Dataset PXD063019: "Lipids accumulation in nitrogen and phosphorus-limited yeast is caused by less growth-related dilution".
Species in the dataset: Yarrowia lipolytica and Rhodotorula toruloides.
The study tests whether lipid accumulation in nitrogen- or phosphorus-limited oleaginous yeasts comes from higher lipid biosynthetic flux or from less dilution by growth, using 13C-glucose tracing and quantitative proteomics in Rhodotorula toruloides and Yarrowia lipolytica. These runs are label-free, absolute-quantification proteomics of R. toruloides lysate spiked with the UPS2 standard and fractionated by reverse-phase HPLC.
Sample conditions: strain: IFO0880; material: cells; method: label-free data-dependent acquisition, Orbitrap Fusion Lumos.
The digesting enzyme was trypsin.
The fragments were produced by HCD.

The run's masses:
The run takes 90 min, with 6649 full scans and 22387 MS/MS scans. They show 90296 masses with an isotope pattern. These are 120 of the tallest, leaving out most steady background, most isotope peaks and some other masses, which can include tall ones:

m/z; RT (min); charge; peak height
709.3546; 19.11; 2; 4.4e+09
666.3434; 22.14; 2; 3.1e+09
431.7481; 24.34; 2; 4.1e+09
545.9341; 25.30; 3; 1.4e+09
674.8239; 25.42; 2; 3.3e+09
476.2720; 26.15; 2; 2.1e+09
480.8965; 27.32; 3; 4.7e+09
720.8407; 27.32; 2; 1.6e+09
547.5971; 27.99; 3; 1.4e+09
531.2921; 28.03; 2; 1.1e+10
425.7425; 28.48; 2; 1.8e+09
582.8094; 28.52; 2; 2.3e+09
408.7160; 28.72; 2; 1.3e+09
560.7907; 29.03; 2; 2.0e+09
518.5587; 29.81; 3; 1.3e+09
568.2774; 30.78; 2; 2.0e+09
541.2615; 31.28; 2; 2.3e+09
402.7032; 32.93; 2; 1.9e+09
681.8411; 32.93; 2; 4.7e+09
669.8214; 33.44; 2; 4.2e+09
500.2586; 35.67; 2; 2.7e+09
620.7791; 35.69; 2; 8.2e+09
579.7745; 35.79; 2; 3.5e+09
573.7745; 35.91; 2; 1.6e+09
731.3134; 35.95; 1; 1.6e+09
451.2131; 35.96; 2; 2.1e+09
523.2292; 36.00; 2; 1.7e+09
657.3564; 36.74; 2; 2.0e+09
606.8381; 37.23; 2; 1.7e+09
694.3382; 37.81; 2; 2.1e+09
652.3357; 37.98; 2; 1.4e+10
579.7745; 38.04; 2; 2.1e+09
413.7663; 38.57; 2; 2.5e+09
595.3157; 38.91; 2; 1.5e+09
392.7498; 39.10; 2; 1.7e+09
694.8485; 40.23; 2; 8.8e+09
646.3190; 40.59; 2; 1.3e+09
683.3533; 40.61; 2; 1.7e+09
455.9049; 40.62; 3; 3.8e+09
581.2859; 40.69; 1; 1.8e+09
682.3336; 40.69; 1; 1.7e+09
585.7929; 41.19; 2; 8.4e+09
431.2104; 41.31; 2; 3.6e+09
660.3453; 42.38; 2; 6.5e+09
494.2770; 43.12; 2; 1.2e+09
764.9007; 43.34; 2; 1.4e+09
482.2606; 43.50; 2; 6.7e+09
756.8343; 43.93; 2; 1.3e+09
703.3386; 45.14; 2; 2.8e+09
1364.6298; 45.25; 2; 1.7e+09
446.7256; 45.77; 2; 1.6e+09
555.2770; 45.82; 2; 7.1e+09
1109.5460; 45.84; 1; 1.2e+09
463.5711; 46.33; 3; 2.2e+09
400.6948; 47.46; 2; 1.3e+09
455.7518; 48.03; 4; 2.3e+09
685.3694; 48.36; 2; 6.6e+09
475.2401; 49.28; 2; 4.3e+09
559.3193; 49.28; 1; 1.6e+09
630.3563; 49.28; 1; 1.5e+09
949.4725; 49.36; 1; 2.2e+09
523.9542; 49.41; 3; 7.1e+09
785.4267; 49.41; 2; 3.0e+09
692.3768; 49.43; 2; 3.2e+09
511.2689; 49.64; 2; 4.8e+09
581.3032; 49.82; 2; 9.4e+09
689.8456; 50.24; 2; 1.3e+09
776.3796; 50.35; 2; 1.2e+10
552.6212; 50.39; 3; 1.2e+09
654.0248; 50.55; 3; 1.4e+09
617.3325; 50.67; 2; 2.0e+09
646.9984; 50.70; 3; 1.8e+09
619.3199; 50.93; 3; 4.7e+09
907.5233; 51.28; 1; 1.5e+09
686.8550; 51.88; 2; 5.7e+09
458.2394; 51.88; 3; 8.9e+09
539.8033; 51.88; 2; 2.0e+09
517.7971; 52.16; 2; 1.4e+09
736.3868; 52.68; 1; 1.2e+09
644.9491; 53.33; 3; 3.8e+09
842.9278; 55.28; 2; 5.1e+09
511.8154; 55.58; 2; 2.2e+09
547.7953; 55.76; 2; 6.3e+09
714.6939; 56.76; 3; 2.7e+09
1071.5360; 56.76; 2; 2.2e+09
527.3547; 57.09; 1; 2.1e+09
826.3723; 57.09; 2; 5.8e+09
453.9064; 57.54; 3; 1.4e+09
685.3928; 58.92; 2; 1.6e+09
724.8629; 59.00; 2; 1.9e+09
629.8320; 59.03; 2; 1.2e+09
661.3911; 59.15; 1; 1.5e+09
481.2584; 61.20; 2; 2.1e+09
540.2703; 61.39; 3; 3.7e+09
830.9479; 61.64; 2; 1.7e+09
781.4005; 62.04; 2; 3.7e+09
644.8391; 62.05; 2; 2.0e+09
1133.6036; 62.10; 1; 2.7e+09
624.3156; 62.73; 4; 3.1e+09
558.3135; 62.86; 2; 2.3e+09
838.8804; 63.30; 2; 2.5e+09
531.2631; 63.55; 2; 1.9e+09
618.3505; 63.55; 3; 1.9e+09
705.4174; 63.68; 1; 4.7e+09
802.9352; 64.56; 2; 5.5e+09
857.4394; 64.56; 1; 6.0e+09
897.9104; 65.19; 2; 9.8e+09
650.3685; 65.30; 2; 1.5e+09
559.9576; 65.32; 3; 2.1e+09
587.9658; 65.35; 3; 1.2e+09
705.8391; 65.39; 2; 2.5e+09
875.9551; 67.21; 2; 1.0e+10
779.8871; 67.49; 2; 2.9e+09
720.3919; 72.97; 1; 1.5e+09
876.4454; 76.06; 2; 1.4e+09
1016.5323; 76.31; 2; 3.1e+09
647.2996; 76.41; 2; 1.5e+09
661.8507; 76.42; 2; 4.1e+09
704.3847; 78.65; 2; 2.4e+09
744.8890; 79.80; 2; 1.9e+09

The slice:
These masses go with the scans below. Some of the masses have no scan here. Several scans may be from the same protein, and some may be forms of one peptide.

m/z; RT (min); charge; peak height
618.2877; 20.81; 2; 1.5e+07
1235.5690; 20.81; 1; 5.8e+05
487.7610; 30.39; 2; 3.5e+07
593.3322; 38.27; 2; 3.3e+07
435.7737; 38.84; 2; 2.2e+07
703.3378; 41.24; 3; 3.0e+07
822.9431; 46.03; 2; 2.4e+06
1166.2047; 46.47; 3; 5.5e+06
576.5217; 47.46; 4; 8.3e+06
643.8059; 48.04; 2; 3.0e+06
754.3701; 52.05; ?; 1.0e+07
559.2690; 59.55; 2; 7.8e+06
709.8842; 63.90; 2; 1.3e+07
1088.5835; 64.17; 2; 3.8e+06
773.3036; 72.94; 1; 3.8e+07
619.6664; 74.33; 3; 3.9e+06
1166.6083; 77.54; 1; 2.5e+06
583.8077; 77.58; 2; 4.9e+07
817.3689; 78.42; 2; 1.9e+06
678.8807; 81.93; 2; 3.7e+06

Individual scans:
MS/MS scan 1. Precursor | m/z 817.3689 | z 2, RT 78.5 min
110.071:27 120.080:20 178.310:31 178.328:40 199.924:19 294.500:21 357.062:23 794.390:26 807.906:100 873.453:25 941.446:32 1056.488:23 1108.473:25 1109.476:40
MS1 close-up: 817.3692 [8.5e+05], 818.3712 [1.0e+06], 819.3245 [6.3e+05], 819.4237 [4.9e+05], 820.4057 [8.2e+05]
Call: NTSQFDFPYLMDR
ID confidence: 90%
Source protein: DNA polymerase (Rt10032_c01g0450, A0A511K7V3)
Peak annotations: 120.08 immonium F | 794.39 y6 | 941.45 y7 | 1056.49 y8

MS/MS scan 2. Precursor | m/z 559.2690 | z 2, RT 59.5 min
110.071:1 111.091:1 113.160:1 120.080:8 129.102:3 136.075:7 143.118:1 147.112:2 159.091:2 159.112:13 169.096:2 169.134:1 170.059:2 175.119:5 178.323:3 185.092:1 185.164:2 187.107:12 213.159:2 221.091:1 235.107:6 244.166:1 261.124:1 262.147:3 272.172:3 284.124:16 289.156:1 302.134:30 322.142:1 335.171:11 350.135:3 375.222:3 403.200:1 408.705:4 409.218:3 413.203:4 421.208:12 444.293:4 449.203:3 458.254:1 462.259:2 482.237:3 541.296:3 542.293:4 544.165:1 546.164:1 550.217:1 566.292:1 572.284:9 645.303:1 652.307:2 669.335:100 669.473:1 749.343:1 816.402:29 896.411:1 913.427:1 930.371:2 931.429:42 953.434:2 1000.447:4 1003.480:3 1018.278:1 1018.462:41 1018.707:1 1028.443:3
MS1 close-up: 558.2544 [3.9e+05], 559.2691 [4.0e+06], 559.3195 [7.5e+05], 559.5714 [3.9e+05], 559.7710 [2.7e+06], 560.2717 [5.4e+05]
Call: VSDFPYFSR
ID confidence: 99%
Source protein: DNA polymerase (Rt10032_c01g0450, A0A511K7V3)
Peak annotations: 120.08 immonium F | 136.08 immonium Y | 159.11 a2 | 169.10 b2-H2O | 175.12 y1 | 187.11 b2 | 235.11 internal FS | 261.12 internal PY | 262.15 y2 | 284.12 b3-H2O | 302.13 b3 | 335.17 y5^2 | 350.14 internal SDF | 408.71 y6^2 | 409.22 y3 | 421.21 a4 | 449.20 b4 | 572.28 y4 | 652.31 y5-NH3 | 669.34 y5 | 816.40 y6 | 913.43 y7-H2O | 931.43 y7 | 1000.45 y8-H2O | 1018.46 y8

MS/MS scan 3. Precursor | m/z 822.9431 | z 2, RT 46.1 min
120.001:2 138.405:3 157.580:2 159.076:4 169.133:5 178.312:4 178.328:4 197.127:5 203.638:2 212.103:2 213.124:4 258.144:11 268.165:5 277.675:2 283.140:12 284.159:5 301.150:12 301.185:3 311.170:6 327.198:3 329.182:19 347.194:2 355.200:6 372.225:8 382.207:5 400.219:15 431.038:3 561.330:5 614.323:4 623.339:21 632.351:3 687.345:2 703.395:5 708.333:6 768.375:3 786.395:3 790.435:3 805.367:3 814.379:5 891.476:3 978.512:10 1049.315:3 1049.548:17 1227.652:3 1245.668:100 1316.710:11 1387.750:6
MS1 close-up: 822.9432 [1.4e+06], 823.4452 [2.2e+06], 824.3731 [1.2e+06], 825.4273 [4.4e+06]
Call: SAVAAPVASTSAATIEAK
ID confidence: 99%
Source protein: ATP-dependent RNA helicase (RHTO0S_02e02652g, A0A061AME2)
Peak annotations: 159.08 b2 | 169.13 internal PV-CO | 197.13 internal PV | 258.14 b3 | 268.17 internal APV | 301.19 a4 | 311.17 b4-H2O | 329.18 b4 | 347.19 y3 | 355.20 internal PVAS | 372.23 a5 | 382.21 b5-H2O | 400.22 b5 | 561.33 y5 | 614.32 y13-H2O^2 | 623.34 y13^2 | 632.35 y6 | 703.40 y7 | 790.44 y8 | 891.48 y9 | 978.51 y10 | 1049.55 y11 | 1227.65 y13-H2O | 1245.67 y13 | 1316.71 y14 | 1387.75 y15

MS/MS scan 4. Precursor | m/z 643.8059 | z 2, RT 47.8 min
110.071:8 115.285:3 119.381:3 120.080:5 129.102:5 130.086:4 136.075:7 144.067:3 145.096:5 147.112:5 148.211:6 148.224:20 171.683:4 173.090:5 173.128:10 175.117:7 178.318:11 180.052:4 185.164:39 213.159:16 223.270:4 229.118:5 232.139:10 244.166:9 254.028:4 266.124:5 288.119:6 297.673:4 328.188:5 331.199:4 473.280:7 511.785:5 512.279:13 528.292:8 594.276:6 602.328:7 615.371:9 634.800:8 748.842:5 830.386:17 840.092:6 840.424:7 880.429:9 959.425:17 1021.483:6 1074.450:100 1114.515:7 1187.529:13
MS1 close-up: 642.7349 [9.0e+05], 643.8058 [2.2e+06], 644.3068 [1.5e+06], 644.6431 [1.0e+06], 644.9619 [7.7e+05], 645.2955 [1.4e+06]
Call: VLDEC(+125.05)EQIGR
ID confidence: 99%
Source protein: DNA helicase (FGENESH: predicted gene_2.97, A0A0K3C8U2)
Peak annotations: 175.12 y1 | 185.16 a2 | 213.16 b2 | 229.12 internal LD | 232.14 y2 | 328.19 b3 | 473.28 y4 | 594.28 y9^2 | 602.33 y5 | 634.80 parent-H2O^2 | 830.39 y6 | 959.43 y7 | 1074.45 y8 | 1187.53 y9

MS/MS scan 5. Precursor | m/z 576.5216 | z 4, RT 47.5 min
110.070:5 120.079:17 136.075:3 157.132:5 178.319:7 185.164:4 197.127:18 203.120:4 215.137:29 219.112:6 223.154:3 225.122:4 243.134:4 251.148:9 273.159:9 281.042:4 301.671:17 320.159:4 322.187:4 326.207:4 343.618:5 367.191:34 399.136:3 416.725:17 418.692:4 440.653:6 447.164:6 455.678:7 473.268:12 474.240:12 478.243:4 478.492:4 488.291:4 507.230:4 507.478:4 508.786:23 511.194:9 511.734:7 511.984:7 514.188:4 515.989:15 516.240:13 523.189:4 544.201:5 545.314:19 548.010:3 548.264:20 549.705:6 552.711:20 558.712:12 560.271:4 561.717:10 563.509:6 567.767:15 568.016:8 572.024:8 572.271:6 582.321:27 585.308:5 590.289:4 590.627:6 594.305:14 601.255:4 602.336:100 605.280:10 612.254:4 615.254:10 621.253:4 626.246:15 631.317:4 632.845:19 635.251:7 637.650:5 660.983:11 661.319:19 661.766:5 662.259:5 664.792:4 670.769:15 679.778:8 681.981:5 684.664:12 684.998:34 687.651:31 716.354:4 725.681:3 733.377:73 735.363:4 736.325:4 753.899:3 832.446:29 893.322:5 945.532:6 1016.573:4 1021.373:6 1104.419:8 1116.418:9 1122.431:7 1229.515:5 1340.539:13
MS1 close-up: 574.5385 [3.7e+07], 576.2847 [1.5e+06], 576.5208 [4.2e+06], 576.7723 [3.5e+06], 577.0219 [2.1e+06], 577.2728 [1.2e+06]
Call: ELC(+47.98)EHHNQTFAIVMGGANRK
ID confidence: 85%
Close rivals: none of these (prob. 15%)
Source protein: ATP-dependent RNA helicase (RHTO0S_02e02652g, A0A061AME2)
Peak annotations: 110.07 immonium H | 120.08 immonium F | 215.14 a2 | 219.11 internal FA | 225.12 b2-H2O | 243.13 b2 | 273.16 y5^2 | 281.04 internal C(+47.98)E | 301.67 y6^2 | 320.16 internal TFA | 367.19 y7^2 | 416.73 y8^2 | 447.16 b7-H2O^2 | 473.27 y9^2 | 478.24 y17^4 | 478.49 y17^4 M+1 | 488.29 y4 | 508.79 y10^2 | 511.19 b8-H2O^2 | 515.99 y18^4 | 516.24 y18^4 M+1 | 545.31 y5 | 561.72 b9-H2O^2 | 572.02 parent-H2O^4 | 572.27 parent-NH3^4 | 582.32 y11^2 | 585.31 y6-NH3 | 594.31 y16^3 | 602.34 y6 | 632.85 y12^2 | 635.25 b10-H2O^2 | 670.77 b11-H2O^2 | 679.78 b11^2 | 687.65 y18^3 | 716.35 y7-NH3 | 733.38 y7 | 753.90 y14^2 | 832.45 y8 | 893.32 b7-H2O | 945.53 y9 | 1016.57 y10 | 1021.37 b8-H2O | 1122.43 b9-H2O | 1340.54 b11-H2O

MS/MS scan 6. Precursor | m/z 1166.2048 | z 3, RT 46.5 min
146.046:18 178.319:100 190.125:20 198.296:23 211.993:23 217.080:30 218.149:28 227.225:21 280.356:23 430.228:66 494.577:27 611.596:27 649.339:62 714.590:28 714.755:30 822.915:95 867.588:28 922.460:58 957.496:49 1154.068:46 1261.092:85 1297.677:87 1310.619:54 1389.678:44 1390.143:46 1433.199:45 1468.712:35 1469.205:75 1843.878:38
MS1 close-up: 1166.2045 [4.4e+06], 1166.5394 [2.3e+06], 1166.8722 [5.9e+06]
Call: SEAGSEASSAVGSASASM(+15.99)APTPSYPGSVAGGDVKPDAK
ID confidence: 90%
Source protein: DNA helicase (FGENESH: predicted gene_2.97, A0A0K3C8U2)
Peak annotations: 217.08 b2 | 218.15 y2 | 430.23 y4 | 649.34 y14^2 | 822.92 y17^2 | 957.50 y10 | 1261.09 y27^2 | 1297.68 y14 | 1310.62 y28^2 | 1389.68 y30^2 | 1433.20 y31^2 | 1468.71 y32^2 | 1469.21 y32^2 M+1

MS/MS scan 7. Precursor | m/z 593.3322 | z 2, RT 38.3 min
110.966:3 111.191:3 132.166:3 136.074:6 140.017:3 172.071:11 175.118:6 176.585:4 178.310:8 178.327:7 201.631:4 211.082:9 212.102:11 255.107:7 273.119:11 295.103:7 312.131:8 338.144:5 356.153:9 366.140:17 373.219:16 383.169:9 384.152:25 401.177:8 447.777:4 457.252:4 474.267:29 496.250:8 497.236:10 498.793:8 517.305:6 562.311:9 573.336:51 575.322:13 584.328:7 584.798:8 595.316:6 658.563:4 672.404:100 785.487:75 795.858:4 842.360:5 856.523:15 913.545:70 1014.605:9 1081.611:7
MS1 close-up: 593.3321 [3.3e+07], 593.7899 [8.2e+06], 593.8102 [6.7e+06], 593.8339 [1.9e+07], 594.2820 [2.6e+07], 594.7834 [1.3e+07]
Call: NGTGAIVVTPTR
ID confidence: 99%
Source protein: ATP-dependent RNA helicase (RHTO0S_02e02652g, A0A061AME2)
Peak annotations: 172.07 b2 | 175.12 y1 | 255.11 b3-H2O | 273.12 b3 | 312.13 b4-H2O | 373.22 y3 | 383.17 b5-H2O | 384.15 b5-NH3 | 401.18 b5 | 474.27 y4 | 496.25 b6-H2O | 497.24 b6-NH3 | 498.79 y10-H2O^2 | 573.34 y5 | 584.33 parent-H2O^2 | 595.32 b7-H2O | 672.40 y6 | 785.49 y7 | 856.52 y8 | 913.55 y9

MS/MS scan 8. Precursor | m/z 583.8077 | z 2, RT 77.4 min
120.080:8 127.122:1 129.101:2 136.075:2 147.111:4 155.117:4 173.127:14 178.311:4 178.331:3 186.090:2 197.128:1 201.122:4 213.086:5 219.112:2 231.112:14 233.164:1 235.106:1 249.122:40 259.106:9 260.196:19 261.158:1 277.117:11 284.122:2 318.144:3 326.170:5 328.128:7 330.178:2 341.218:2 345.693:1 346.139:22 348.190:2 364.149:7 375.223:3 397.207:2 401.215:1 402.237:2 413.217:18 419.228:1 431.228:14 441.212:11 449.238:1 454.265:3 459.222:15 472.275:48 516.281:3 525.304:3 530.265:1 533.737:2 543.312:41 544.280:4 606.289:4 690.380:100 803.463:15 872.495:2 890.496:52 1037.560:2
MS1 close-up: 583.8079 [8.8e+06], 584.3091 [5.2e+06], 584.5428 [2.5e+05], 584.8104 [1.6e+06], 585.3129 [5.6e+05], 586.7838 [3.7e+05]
Call: EFSIFAPDLK
ID confidence: 99%
Source protein: DNA helicase (FGENESH: predicted gene_2.97, A0A0K3C8U2)
Peak annotations: 120.08 immonium F | 129.10 y1-H2O | 147.11 y1 | 173.13 internal SI-CO | 201.12 internal SI | 213.09 internal PD | 219.11 internal FA | 233.16 internal IF-CO | 235.11 internal FS | 249.12 a2 | 259.11 b2-H2O | 260.20 y2 | 261.16 internal IF | 277.12 b2 | 284.12 internal APD | 326.17 internal PDL | 330.18 internal FSI-H2O | 345.69 y6^2 | 346.14 b3-H2O | 348.19 internal FSI | 364.15 b3 | 375.22 y3 | 397.21 internal APDL | 402.24 y7^2 | 419.23 internal SIFA | 454.27 y4-H2O | 459.22 b4-H2O | 472.28 y4 | 525.30 y5-H2O | 543.31 y5 | 606.29 b5-H2O | 690.38 y6 | 803.46 y7 | 890.50 y8 | 1037.56 y9

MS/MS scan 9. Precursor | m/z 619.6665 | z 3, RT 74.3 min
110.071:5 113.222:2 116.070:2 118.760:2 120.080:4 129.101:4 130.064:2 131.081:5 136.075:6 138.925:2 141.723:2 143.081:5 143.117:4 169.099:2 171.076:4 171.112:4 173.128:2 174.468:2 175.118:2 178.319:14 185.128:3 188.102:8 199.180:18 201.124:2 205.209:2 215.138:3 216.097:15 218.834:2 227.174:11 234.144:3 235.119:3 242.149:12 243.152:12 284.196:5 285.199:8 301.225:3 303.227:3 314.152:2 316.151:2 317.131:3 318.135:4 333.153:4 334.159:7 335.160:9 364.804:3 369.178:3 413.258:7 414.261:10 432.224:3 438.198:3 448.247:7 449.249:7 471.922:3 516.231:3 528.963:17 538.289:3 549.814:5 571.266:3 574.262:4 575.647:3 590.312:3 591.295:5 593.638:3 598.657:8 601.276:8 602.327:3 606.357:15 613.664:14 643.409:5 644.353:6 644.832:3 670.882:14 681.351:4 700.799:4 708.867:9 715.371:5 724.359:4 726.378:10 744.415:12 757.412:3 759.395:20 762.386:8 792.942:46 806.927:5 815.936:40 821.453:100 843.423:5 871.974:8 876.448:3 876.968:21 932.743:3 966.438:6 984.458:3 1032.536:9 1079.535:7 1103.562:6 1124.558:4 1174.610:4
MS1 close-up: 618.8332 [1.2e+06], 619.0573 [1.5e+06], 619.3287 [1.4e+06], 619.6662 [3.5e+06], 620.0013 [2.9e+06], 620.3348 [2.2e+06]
Call: NTGPFELRPSDILIER
ID confidence: 99%
Source protein: PH domain-containing protein (FGENESH: predicted gene_16.40, A0A0K3CQ73)
Peak annotations: 120.08 immonium F | 175.12 y1 | 188.10 a2 | 216.10 b2 | 316.15 internal SDI | 528.96 y13^3 | 549.81 y9^2 | 606.36 y10^2 | 613.66 parent-H2O^3 | 643.41 y5 | 670.88 y11^2 | 744.42 y12^2 | 792.94 y13^2 | 821.45 y14^2 | 871.97 y15^2

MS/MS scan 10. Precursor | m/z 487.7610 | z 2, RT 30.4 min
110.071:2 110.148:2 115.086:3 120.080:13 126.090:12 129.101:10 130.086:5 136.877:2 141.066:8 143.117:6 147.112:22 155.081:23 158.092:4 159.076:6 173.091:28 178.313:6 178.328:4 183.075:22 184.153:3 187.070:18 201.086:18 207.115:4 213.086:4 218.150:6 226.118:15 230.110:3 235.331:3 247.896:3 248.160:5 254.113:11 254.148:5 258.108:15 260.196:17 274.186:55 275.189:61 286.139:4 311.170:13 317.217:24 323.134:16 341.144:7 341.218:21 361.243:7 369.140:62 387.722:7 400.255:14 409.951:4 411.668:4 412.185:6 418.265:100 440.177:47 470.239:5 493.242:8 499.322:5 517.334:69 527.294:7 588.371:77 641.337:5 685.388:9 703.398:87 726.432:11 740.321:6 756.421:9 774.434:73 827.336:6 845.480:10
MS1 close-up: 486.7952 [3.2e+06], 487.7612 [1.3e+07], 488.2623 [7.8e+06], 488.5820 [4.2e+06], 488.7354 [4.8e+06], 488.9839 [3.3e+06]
Call: EAADAVGTLK
ID confidence: 99%
Source protein: a variant or close relative of DNA polymerase (Rt10032_c01g0450, A0A511K7V3)
Peak annotations: 129.10 y1-H2O | 130.09 y1-NH3 | 141.07 internal GT-H2O | 147.11 y1 | 159.08 internal GT | 173.09 a2 | 183.08 b2-H2O | 187.07 internal AD | 201.09 b2 | 254.11 b3-H2O | 258.11 internal AAD | 260.20 y2 | 286.14 internal DAV | 361.24 y3 | 369.14 b4-H2O | 387.72 y8^2 | 400.26 y4-H2O | 418.27 y4 | 440.18 b5-H2O | 499.32 y5-H2O | 517.33 y5 | 588.37 y6 | 685.39 y7-H2O | 703.40 y7 | 756.42 y8-H2O | 774.43 y8 | 845.48 y9

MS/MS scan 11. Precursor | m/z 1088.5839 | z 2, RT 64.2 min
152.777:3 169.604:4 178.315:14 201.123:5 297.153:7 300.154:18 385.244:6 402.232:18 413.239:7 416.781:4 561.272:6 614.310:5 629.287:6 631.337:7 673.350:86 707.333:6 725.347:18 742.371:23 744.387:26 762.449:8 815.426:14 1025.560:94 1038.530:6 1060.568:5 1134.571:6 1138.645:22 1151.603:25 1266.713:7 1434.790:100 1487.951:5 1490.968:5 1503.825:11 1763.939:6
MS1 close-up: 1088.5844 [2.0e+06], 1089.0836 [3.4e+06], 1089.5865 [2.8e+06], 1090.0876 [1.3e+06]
Call: LADISNQPAQLPLAAPSSPASK
ID confidence: 99%
Source protein: FGENESH: predicted gene_8.410 protein (FGENESH: predicted gene_8.410, A0A0K3CG45)
Peak annotations: 201.12 internal IS | 297.15 internal QPA | 300.15 b3 | 385.24 a4 | 402.23 y4 | 413.24 b4 | 614.31 b6 | 673.35 y7 | 725.35 b7-NH3 | 742.37 b7 | 744.39 y8 | 815.43 y9 | 1025.56 y11 | 1038.53 b10 | 1134.57 b11-NH3 | 1138.65 y12 | 1151.60 b11 | 1266.71 y13 | 1434.79 y15 | 1503.83 b15 | 1763.94 y18

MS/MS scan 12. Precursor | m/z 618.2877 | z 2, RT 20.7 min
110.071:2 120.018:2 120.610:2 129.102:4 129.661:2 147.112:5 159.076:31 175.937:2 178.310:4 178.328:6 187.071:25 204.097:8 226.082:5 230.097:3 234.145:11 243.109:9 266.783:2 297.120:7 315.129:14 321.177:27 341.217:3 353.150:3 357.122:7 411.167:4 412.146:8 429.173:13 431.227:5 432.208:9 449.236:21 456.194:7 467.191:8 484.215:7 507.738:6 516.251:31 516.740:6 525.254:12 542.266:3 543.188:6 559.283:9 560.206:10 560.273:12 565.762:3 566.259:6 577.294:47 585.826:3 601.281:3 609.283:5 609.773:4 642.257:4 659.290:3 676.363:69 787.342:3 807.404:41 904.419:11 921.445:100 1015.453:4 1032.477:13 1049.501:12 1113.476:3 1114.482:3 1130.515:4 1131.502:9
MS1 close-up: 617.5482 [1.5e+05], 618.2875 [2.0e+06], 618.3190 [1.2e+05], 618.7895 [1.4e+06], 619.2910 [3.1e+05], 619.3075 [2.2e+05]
Call: DAQNMVQQSSK
ID confidence: 99%
Source protein: BY PROTMAP: gi|472585198|gb|EMS22764.1| cullin 4 [Rhodosporidium toruloides NP11] gi|647400035|emb|CDR45133.1| RHTO0S10e05358g1_1 [Rhodosporidium toruloides] (FGENESH: predicted gene_6.183, A0A0K3CFW2)
Peak annotations: 129.10 y1-H2O | 147.11 y1 | 159.08 a2 | 187.07 b2 | 234.15 y2 | 243.11 internal QN | 297.12 b3-H2O | 315.13 b3 | 321.18 y3 | 411.17 b4-H2O | 412.15 b4-NH3 | 429.17 b4 | 431.23 y4-H2O | 432.21 y4-NH3 | 449.24 y4 | 516.25 y9-H2O^2 | 516.74 y9-NH3^2 | 525.25 y9^2 | 543.19 b5-NH3 | 559.28 y5-H2O | 560.27 y5-NH3 | 577.29 y5 | 609.28 parent-H2O^2 | 609.77 parent-NH3^2 | 642.26 b6-NH3 | 676.36 y6 | 787.34 b7 | 807.40 y7 | 904.42 y8-NH3 | 921.45 y8 | 1032.48 y9-NH3 | 1049.50 y9

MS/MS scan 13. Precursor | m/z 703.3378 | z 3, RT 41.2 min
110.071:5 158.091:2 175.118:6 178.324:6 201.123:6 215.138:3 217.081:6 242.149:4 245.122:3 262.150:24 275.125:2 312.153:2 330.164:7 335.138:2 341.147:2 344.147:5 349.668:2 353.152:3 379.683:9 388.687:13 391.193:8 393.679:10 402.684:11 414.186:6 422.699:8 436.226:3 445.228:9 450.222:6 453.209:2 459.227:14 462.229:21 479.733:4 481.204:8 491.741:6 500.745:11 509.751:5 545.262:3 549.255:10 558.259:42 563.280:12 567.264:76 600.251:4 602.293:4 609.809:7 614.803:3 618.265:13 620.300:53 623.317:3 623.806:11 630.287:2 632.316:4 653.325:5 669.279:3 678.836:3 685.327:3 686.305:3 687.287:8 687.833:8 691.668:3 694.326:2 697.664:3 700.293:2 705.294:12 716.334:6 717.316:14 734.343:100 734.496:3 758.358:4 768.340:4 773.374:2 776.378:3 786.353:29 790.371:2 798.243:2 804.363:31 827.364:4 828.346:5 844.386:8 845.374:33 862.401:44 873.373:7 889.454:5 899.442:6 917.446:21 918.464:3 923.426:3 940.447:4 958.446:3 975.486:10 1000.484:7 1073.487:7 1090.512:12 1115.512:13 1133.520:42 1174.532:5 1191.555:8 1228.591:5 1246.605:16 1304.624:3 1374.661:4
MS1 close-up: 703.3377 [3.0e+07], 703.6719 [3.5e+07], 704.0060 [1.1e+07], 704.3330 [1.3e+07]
Call: EDVHHSVITDLQNGTAESR
ID confidence: 99%
Source protein: DNA polymerase (Rt10032_c01g0450, A0A511K7V3)
Peak annotations: 110.07 immonium H | 158.09 y1-NH3 | 175.12 y1 | 215.14 internal IT | 217.08 a2 | 242.15 internal LQ | 245.12 y2-NH3 | 262.15 y2 | 275.13 internal HH | 312.15 internal ITD-H2O | 330.16 internal ITD | 344.15 b3 | 353.15 b6^2 | 391.19 y3 | 393.68 b7-H2O^2 | 402.68 b7^2 | 422.70 y8-H2O^2 | 450.22 b8-H2O^2 | 453.21 a4 | 459.23 b8^2 | 462.23 y4 | 479.73 y9-NH3^2 | 481.20 b4 | 500.75 b9-H2O^2 | 509.75 b9^2 | 545.26 y5-H2O | 558.26 b10-H2O^2 | 563.28 y5 | 567.26 b10^2 | 600.25 b5-H2O | 602.29 y6-H2O | 614.80 b11-H2O^2 | 618.27 b5 | 620.30 y6 | 623.81 b11^2 | 678.84 b12-H2O^2 | 687.29 b6-H2O | 687.83 b12^2 | 697.66 parent-NH3^3 | 705.29 b6 | 716.33 y7-H2O | 717.32 y7-NH3 | 734.34 y7 | 773.37 b14^2 | 786.35 b7-H2O | 804.36 b7 | 844.39 y8-H2O | 845.37 y8-NH3 | 862.40 y8 | 889.45 a8 | 899.44 b8-H2O | 917.45 b8 | 975.49 y9 | 1000.48 b9-H2O | 1073.49 y10-NH3 | 1090.51 y10 | 1115.51 b10-H2O | 1133.52 b10 | 1174.53 y11-NH3 | 1191.56 y11 | 1228.59 b11-H2O | 1246.61 b11 | 1374.66 b12

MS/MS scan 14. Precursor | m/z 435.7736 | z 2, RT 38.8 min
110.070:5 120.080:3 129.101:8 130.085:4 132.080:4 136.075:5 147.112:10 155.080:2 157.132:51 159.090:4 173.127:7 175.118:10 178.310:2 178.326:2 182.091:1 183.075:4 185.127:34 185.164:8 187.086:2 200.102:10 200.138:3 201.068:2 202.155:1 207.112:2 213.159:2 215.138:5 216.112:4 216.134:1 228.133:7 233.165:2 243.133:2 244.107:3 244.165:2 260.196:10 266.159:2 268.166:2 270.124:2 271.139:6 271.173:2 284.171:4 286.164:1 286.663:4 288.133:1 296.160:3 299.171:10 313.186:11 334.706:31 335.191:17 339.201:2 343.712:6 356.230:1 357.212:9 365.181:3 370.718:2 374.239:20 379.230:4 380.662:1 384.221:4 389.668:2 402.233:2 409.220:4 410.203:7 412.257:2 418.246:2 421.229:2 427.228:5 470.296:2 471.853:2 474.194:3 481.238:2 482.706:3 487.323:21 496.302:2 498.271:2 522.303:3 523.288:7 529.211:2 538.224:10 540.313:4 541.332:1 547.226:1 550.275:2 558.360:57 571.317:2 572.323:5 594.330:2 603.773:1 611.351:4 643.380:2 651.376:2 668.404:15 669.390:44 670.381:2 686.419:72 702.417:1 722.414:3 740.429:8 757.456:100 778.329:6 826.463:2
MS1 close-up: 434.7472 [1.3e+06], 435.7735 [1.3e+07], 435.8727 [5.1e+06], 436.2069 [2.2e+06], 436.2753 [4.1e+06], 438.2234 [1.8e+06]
Call: IAQALNLK
ID confidence: 99%
Source protein: DNA polymerase (Rt10032_c01g0450, A0A511K7V3)
Peak annotations: 129.10 y1-H2O | 130.09 y1-NH3 | 147.11 y1 | 157.13 a2 | 185.13 b2 | 200.10 internal AQ | 200.14 internal LN-CO | 228.13 internal LN | 244.17 y4^2 | 260.20 y2 | 271.14 internal AQA | 271.17 y5-NH3^2 | 296.16 b3-NH3 | 299.17 internal ALN | 313.19 b3 | 343.71 y6^2 | 356.23 y3-H2O | 357.21 y3-NH3 | 370.72 y7-NH3^2 | 374.24 y3 | 379.23 y7^2 | 384.22 b4 | 412.26 internal ALNL | 427.23 internal QALN | 470.30 y4-NH3 | 487.32 y4 | 541.33 y5-NH3 | 558.36 y5 | 594.33 b6-NH3 | 611.35 b6 | 669.39 y6-NH3 | 686.42 y6 | 740.43 y7-NH3 | 757.46 y7

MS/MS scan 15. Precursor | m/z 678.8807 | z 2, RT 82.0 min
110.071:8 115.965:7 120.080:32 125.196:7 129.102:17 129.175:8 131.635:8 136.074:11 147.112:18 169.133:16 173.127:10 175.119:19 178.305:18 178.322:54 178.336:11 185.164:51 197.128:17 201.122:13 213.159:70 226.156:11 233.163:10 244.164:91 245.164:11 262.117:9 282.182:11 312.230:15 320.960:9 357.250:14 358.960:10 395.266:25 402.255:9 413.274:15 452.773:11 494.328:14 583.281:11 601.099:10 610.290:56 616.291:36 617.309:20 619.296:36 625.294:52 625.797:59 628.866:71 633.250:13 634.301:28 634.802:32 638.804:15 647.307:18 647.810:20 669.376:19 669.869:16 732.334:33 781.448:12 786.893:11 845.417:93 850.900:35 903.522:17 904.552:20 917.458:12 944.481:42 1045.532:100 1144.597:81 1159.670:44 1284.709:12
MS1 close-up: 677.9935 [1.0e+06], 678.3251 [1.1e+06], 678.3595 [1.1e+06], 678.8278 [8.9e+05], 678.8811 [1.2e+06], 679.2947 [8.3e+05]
Call: LVVTVIDTC(+125.05)LR
ID confidence: 99%
Source protein: DNA polymerase (Rt10032_c01g0450, A0A511K7V3)
Peak annotations: 175.12 y1 | 185.16 a2 | 213.16 b2 | 312.23 b3 | 395.27 b4-H2O | 413.27 b4 | 494.33 b5-H2O | 617.31 y4 | 669.87 parent-H2O^2 | 732.33 y5 | 845.42 y6 | 944.48 y7 | 1045.53 y8 | 1144.60 y9

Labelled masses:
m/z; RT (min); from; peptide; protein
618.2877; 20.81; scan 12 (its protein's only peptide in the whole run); DAQNMVQQSSK; BY PROTMAP: gi|472585198|gb|EMS22764.1| cullin 4 [Rhodosporidium toruloides NP11] gi|647400035|emb|CDR45133.1| RHTO0S10e05358g1_1 [Rhodosporidium toruloides] (A0A0K3CFW2) (rests on one peptide)
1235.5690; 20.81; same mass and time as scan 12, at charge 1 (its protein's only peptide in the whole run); DAQNMVQQSSK; BY PROTMAP: gi|472585198|gb|EMS22764.1| cullin 4 [Rhodosporidium toruloides NP11] gi|647400035|emb|CDR45133.1| RHTO0S10e05358g1_1 [Rhodosporidium toruloides] (A0A0K3CFW2) (rests on one peptide)
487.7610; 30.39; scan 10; EAADAVGTLK; a variant or close relative of DNA polymerase (A0A511K7V3)
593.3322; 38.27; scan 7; NGTGAIVVTPTR; ATP-dependent RNA helicase (A0A061AME2)
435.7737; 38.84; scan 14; IAQALNLK; DNA polymerase (A0A511K7V3)
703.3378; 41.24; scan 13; EDVHHSVITDLQNGTAESR; DNA polymerase (A0A511K7V3)
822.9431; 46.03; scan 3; SAVAAPVASTSAATIEAK; ATP-dependent RNA helicase (A0A061AME2)
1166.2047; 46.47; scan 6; SEAGSEASSAVGSASASM(+15.99)APTPSYPGSVAGGDVKPDAK; DNA helicase (A0A0K3C8U2)
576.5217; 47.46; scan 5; ELC(+47.98)EHHNQTFAIVMGGANRK; ATP-dependent RNA helicase (A0A061AME2)
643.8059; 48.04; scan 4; VLDEC(+125.05)EQIGR; DNA helicase (A0A0K3C8U2)
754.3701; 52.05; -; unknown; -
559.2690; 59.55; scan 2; VSDFPYFSR; DNA polymerase (A0A511K7V3)
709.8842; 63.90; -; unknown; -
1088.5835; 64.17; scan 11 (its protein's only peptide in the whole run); LADISNQPAQLPLAAPSSPASK; FGENESH: predicted gene_8.410 protein (A0A0K3CG45) (rests on one peptide)
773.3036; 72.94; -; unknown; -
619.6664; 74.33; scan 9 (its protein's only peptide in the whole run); NTGPFELRPSDILIER; PH domain-containing protein (A0A0K3CQ73) (rests on one peptide)
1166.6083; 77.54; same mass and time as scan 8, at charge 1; EFSIFAPDLK; DNA helicase (A0A0K3C8U2)
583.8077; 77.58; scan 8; EFSIFAPDLK; DNA helicase (A0A0K3C8U2)
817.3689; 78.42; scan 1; NTSQFDFPYLMDR; DNA polymerase (A0A511K7V3)
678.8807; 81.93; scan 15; LVVTVIDTC(+125.05)LR; DNA polymerase (A0A511K7V3)

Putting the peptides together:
- Scans 1, 2, 10, 13, 14 and 15: 6 peptides of DNA polymerase (Rt10032_c01g0450, A0A511K7V3) or of its close relatives.
- Scans 3, 5 and 7: 3 peptides of ATP-dependent RNA helicase (RHTO0S_02e02652g, A0A061AME2). These scans cover residues 2-19, 200-211 and 223-242 of its 656 residues.
- Scans 4, 6 and 8: 3 peptides of DNA helicase (FGENESH: predicted gene_2.97, A0A0K3C8U2). These scans cover residues 89-126, 612-621 and 764-773 of its 1311 residues.